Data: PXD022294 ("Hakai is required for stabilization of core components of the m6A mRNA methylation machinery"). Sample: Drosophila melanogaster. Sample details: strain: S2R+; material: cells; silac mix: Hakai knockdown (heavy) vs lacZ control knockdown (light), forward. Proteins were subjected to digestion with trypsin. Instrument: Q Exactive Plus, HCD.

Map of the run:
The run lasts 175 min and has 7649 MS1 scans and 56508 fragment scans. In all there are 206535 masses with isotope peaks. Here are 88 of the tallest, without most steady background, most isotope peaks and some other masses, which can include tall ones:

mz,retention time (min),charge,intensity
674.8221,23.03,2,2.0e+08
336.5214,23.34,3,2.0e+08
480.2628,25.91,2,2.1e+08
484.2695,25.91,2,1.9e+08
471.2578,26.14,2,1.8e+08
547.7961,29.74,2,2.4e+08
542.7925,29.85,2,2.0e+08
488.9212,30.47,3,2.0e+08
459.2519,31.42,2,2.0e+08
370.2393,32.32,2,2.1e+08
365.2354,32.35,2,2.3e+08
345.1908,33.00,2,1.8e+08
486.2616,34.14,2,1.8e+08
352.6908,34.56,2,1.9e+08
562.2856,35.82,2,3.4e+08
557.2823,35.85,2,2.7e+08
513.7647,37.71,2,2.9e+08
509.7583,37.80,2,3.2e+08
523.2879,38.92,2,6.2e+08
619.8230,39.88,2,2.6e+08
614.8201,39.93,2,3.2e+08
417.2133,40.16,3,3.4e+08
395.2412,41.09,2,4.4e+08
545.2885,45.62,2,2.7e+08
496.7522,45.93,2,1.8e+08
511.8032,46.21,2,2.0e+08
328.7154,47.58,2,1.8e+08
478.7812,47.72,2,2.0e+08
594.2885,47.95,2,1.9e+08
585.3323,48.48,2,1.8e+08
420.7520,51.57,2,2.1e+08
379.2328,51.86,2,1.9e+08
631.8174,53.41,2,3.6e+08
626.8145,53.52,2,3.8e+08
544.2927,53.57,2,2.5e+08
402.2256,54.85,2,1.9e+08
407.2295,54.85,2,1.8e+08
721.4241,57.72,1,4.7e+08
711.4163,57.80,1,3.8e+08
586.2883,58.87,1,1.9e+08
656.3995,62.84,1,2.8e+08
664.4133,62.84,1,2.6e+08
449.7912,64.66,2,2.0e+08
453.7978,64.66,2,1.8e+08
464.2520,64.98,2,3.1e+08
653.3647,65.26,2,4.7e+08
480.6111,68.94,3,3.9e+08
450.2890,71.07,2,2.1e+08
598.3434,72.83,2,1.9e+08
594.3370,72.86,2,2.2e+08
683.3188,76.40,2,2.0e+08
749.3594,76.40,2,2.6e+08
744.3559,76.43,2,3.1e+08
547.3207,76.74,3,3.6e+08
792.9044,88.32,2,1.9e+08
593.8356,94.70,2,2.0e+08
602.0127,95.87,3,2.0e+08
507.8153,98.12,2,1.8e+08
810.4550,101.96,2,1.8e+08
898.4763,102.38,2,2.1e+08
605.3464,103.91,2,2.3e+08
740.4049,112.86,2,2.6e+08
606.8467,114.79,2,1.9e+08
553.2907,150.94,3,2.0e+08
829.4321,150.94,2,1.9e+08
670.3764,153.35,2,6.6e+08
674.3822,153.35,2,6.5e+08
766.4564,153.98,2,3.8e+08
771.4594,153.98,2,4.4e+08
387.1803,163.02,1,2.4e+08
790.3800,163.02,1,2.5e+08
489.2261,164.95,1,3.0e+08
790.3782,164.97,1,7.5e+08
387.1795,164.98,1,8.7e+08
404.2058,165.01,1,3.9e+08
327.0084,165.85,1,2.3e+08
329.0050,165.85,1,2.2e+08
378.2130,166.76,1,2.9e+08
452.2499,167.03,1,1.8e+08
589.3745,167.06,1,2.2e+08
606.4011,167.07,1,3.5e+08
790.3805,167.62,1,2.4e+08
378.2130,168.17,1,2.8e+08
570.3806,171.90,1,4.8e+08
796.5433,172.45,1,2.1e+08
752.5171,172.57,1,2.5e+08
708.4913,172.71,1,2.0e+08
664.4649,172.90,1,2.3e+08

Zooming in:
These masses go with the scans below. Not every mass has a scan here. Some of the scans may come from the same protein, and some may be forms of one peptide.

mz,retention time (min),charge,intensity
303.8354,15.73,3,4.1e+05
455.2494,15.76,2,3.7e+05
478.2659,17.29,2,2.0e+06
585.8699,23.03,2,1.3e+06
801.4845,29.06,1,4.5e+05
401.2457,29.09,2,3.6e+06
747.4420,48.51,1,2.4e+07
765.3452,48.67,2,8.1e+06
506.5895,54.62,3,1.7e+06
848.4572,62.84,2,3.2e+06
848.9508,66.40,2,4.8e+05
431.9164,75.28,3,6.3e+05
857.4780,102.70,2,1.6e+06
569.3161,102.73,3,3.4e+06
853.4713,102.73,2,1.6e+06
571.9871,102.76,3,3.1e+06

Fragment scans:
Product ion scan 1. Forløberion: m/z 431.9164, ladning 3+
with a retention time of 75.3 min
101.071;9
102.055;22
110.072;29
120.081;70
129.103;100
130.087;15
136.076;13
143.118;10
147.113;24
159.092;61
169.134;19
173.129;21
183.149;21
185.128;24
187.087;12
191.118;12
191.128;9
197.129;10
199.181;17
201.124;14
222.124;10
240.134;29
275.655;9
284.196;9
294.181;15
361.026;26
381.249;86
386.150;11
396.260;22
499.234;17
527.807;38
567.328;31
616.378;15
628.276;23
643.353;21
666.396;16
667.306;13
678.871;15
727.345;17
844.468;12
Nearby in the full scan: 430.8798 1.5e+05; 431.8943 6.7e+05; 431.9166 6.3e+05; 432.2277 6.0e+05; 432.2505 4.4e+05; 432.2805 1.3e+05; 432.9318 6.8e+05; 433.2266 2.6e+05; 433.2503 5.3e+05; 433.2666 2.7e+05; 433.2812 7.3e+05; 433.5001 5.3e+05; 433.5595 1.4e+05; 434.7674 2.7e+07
Peak labels: 101.071 [imm. Q], 110.072 [imm. H], 120.081 [imm. F], 129.103 [y1-H2O+], 130.087 [y1-NH3+], 147.113 [y1+], 197.129 [y3++], 222.124 [b2-H2O+], 240.134 [b2+], 294.181 [y2+], 527.807 [y9++], 844.468 [y7+]
Best candidate: [Gln->pyro-Glu]-QKPLSHLNVFK
Probability: 0.99
Also possible: none found
Source protein: alpha-glucosidase (Mal-A5, Q5U124)

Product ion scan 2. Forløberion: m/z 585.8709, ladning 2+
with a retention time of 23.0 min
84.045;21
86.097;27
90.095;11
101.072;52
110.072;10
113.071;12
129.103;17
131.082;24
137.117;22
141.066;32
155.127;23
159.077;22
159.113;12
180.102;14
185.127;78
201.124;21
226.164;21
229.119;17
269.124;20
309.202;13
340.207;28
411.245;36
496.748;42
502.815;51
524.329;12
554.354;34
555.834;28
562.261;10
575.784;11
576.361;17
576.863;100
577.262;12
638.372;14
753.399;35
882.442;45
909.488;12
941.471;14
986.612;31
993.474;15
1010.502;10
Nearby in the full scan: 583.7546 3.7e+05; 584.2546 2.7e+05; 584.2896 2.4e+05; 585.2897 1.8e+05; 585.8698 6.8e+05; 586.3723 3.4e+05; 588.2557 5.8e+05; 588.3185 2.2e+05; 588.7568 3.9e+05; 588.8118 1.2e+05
Peak labels: none made
Best candidate: no confident match

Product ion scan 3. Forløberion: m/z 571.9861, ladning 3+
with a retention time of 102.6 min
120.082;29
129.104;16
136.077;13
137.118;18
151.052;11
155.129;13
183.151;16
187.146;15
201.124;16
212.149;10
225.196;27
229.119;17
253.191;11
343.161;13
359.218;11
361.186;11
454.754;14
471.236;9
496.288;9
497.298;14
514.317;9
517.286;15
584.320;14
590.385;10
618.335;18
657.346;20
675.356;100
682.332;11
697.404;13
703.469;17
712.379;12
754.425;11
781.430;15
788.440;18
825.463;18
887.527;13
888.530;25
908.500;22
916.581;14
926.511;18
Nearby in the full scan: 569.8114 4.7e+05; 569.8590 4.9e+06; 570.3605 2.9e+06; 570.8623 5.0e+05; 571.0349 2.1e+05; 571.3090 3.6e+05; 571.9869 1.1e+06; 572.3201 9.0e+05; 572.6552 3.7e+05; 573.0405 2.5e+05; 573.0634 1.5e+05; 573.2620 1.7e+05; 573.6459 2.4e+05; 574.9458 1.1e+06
Peak labels: 120.082 [imm. F], 136.077 [imm. Y], 137.118 [y1-H2O+], 155.129 [y1+], 212.149 [y2+], 359.218 [y3+], 454.754 [b9-H2O++], 471.236 [b4+], 517.286 [y5+], 584.320 [b5+], 618.335 [y6+], 657.346 [y7-H2O+], 675.356 [y7+], 697.404 [b6+], 754.425 [b7+], 788.440 [y8+], 825.463 [b8+], 908.500 [b9-H2O+], 926.511 [b9+]
Best candidate: IGHYLLGATLGTGTFGK[Label:13C(6)15N(2)]
Probability: 0.99
Also possible: none found
Source protein: non-specific serine/threonine protein kinase (AMPKalpha, Q5U118)

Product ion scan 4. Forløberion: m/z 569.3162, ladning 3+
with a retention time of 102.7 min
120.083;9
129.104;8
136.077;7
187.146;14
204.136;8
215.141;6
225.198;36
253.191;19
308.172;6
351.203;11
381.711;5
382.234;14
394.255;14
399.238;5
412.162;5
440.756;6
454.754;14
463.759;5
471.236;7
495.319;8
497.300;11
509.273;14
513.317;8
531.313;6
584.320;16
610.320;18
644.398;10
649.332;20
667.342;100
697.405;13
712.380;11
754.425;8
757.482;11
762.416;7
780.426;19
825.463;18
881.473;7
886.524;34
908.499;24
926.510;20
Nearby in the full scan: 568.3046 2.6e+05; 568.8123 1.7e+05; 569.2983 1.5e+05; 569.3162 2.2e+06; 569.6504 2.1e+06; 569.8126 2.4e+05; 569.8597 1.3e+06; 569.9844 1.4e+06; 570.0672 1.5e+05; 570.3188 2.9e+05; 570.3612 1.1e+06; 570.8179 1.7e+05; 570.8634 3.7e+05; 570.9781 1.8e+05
Against scan 3, this peptide measures about 8.01 Da lighter. Recurring here: that scan's b4+, b5+, b6+, b7+, b8+ and b9+. Moved by the same mass: scan 3's y2+ to 204.136, y3+ to 351.203, y5+ to 509.273, y6+ to 610.320, y7+ to 667.342.
Peak labels: 120.083 [imm. F], 129.104 [y1-H2O+], 136.077 [imm. Y], 187.146 [int. TL-CO], 204.136 [y2+], 215.141 [int. TL], 308.172 [b3+], 351.203 [y3+], 381.711 [y8-H2O++], 454.754 [b9-H2O++], 463.759 [b9++], 471.236 [b4+], 509.273 [y5+], 584.320 [b5+], 610.320 [y6+], 649.332 [y7-H2O+], 667.342 [y7+], 697.405 [b6+], 754.425 [b7+], 762.416 [y8-H2O+], 780.426 [y8+], 825.463 [b8+], 881.473 [y9+], 908.499 [b9-H2O+], 926.510 [b9+]
Best candidate: IGHYLLGATLGTGTFGK
Probability: 0.99
Also possible: none found
Source protein: non-specific serine/threonine protein kinase (AMPKalpha, Q5U118)

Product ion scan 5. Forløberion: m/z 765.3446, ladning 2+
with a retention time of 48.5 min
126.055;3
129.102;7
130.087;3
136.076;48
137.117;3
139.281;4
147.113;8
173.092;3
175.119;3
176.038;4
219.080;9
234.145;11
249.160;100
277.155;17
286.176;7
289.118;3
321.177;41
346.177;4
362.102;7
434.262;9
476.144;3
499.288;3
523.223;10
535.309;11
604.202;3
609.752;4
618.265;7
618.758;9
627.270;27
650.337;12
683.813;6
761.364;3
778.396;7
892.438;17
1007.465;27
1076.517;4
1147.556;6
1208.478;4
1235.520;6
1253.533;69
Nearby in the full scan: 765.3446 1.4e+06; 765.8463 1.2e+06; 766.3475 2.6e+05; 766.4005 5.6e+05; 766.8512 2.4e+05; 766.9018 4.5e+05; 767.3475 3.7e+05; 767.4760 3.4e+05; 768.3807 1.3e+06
Peak labels: none made
Best candidate: unidentified

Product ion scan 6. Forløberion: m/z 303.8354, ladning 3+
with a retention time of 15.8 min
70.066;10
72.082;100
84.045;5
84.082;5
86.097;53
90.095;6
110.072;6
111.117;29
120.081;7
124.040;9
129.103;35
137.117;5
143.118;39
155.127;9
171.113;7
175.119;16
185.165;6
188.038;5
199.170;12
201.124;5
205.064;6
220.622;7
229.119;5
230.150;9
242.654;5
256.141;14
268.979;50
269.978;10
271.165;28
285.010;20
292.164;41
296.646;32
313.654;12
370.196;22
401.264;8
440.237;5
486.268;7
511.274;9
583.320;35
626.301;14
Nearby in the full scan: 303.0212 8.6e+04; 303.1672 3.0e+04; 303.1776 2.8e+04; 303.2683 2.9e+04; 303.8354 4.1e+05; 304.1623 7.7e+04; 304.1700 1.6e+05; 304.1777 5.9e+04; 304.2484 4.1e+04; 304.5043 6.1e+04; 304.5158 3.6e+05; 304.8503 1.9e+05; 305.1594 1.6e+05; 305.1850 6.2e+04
Peak labels: 72.082 [imm. V], 84.045 [imm. Q-NH3], 86.097 [imm. L/I], 110.072 [imm. H], 143.118 [a2+], 171.113 [b2+], 175.119 [y1+], 201.124 [int. LD-CO], 220.622 [y3++], 229.119 [int. LD], 256.141 [y4++], 313.654 [y5++], 370.196 [y6++], 440.237 [y3+], 511.274 [y4+], 626.301 [y5+]
Best candidate: AVLDAHQR
Probability: 0.99
Also possible: none found
Source protein: alpha-glucosidase (Mal-A5, Q5U124)

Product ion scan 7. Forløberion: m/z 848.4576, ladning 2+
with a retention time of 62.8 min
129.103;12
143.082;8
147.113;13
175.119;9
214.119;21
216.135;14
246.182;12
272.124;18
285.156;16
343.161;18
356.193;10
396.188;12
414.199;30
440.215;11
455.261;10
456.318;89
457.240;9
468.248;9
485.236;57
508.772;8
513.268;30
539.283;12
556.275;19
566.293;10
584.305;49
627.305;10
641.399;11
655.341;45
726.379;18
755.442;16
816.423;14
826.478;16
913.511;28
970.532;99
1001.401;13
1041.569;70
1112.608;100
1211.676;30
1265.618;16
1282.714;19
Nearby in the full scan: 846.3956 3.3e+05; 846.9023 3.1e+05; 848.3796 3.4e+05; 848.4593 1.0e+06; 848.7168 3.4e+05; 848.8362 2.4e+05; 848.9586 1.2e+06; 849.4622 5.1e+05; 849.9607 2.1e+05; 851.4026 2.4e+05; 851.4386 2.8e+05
Peak labels: 129.103 [y1-H2O+], 143.082 [b2+], 147.113 [y1+], 214.119 [b3+], 246.182 [y2+], 272.124 [int. AAE], 285.156 [b4+], 343.161 [int. AAAE], 396.188 [b5-H2O+], 414.199 [b5+], 456.318 [y4+], 457.240 [a6+], 485.236 [b6+], 566.293 [b7-H2O+], 584.305 [b7+], 641.399 [y6+], 655.341 [b8+], 726.379 [b9+], 755.442 [y7+], 826.478 [y8+], 913.511 [y9+], 970.532 [y10+], 1041.569 [y11+], 1112.608 [y12+], 1211.676 [y13+], 1282.714 [y14+]
Best candidate: AAAAEAVAAGSANGQPLVK
Probability: 0.99
Also possible: none found
Source protein: non-specific serine/threonine protein kinase (AMPKalpha, Q5U118)

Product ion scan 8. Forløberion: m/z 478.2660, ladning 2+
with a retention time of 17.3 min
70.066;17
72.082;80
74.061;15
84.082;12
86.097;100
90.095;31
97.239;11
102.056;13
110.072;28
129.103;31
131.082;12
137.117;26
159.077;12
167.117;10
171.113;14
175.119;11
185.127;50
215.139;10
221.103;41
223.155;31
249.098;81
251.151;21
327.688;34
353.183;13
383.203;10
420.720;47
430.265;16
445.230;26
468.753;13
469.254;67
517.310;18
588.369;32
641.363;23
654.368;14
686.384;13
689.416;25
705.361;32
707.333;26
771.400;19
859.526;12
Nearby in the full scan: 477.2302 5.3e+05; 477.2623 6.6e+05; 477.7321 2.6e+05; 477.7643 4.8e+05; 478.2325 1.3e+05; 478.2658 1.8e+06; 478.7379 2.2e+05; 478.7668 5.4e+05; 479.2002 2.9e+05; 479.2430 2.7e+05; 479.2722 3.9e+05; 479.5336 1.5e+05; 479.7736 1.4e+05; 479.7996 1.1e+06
Peak labels: 74.061 [imm. T], 86.097 [imm. L/I], 102.056 [imm. E], 110.072 [imm. H], 171.113 [b2+], 175.119 [y1+], 327.688 [y5++], 383.203 [y6-H2O++], 420.720 [y7++], 468.753 [precursor-NH3++], 469.254 [precursor-NH3++ isotope], 517.310 [y4+], 654.368 [y5+]
Best candidate: IGEHQITR at M+2
Probability: 0.98
Also possible: none found
Source protein: non-specific serine/threonine protein kinase (AMPKalpha, Q5U118)

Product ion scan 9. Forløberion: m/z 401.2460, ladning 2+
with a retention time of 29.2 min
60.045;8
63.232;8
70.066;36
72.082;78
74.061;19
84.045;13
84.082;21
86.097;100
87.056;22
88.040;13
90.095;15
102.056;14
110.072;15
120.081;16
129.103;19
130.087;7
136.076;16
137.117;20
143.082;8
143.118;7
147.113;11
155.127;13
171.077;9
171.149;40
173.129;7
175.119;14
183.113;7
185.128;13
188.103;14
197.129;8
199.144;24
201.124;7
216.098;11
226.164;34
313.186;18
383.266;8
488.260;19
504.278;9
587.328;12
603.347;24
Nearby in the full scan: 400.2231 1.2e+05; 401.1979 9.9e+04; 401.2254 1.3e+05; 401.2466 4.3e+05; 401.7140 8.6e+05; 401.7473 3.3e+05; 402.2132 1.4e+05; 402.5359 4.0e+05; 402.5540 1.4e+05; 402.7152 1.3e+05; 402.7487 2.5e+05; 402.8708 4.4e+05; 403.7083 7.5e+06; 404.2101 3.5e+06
Peak labels: 72.082 [imm. V], 74.061 [imm. T], 84.045 [imm. E-H2O], 102.056 [imm. E], 171.149 [a2+], 175.119 [y1+], 199.144 [b2+], 504.278 [y4+], 603.347 [y5+]
Best candidate: VVVVTER
Probability: 0.90
Also possible: none found
Source protein: alpha-glucosidase (Mal-A5, Q5U124)

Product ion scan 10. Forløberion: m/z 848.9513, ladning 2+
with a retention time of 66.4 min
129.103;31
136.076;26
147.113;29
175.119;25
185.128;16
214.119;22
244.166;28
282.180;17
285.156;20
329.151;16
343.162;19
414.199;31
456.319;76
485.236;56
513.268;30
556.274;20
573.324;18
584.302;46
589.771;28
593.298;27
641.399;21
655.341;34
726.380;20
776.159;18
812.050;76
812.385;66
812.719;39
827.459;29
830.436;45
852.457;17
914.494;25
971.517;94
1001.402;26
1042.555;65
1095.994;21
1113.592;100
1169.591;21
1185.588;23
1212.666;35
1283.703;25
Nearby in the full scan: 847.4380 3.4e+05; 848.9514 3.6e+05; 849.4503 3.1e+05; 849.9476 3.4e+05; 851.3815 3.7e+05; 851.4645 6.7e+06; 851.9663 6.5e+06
Against scan 7, the neutral mass is about 0.99 Da heavier. Recurring here: scan 7's b5+, b6+, b7+, b8+, b9+, y1+, y4+ and y6+. Shifted by that mass: that scan's y8+ to 827.459, y9+ to 914.494, y10+ to 971.517, y11+ to 1042.555, y12+ to 1113.592.
Peak labels: 129.103 [y1-H2O+], 147.113 [y1+], 214.119 [b3+], 285.156 [b4+], 343.162 [int. AAAE], 414.199 [b5+], 456.319 [y4+], 485.236 [b6+], 513.268 [y11-NH3++], 584.302 [b7+], 641.399 [y6+], 655.341 [b8+], 726.380 [b9+], 827.459 [y8+], 914.494 [y9+], 971.517 [y10+], 1042.555 [y11+], 1113.592 [y12+], 1212.666 [y13+], 1283.703 [y14+]
Best candidate: AAAAEAVAAGSAN[Deamidated]GQPLVK
Probability: 0.95
Also possible: none found
Source protein: non-specific serine/threonine protein kinase (AMPKalpha, Q5U118)

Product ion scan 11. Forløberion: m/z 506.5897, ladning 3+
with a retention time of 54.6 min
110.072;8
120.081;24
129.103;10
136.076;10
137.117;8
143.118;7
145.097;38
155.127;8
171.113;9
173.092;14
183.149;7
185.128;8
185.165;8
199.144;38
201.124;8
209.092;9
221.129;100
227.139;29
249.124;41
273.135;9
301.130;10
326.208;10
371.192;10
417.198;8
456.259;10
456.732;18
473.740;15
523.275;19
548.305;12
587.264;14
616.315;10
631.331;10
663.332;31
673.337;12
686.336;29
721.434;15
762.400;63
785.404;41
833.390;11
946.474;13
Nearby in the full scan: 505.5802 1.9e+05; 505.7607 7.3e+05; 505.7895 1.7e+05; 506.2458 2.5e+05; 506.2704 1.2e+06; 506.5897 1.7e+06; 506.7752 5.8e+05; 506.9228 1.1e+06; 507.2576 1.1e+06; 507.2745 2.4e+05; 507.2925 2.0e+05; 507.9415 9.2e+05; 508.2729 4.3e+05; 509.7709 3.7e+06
Peak labels: 110.072 [imm. H], 145.097 [a2+], 173.092 [b2+], 185.128 [y1+], 417.198 [y7++], 456.259 [int. WVLG], 473.740 [y8++], 523.275 [y9++], 616.315 [y10++], 673.337 [y11++], 833.390 [y7+], 946.474 [y8+]
Best candidate: TANWVLGNHDQPR[Label:13C(6)15N(4)]
Probability: 0.99
Also possible: none found
Source protein: alpha-glucosidase (Mal-A5, Q5U124)

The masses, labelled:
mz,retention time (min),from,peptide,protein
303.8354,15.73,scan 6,AVLDAHQR,Mal-A5
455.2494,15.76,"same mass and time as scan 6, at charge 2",AVLDAHQR,Mal-A5
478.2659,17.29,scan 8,IGEHQITR at M+2,AMPKalpha
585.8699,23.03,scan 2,unlabelled,-
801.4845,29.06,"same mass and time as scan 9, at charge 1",VVVVTER,Mal-A5
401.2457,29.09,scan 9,VVVVTER,Mal-A5
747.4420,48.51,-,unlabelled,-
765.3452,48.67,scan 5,unlabelled,-
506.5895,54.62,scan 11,TANWVLGNHDQPR[Label:13C(6)15N(4)],Mal-A5
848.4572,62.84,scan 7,AAAAEAVAAGSANGQPLVK,AMPKalpha
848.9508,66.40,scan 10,AAAAEAVAAGSAN[Deamidated]GQPLVK,AMPKalpha
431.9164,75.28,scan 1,[Gln->pyro-Glu]-QKPLSHLNVFK,Mal-A5
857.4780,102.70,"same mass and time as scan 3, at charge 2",IGHYLLGATLGTGTFGK[Label:13C(6)15N(2)],AMPKalpha
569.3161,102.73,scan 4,IGHYLLGATLGTGTFGK,AMPKalpha
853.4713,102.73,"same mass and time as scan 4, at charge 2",IGHYLLGATLGTGTFGK,AMPKalpha
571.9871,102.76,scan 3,IGHYLLGATLGTGTFGK[Label:13C(6)15N(2)],AMPKalpha

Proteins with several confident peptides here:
- Scans 1, 6, 9 and 11: 4 peptides of alpha-glucosidase (Mal-A5, Q5U124). These scans cover residues 295-302, 371-383, 486-496 and 563-569 of its 630 residues.
- Scans 3, 4, 7, 8 and 10: 3 peptides of non-specific serine/threonine protein kinase (AMPKalpha, Q5U118). These scans cover residues 6-41 and 44-51 of its 582 residues.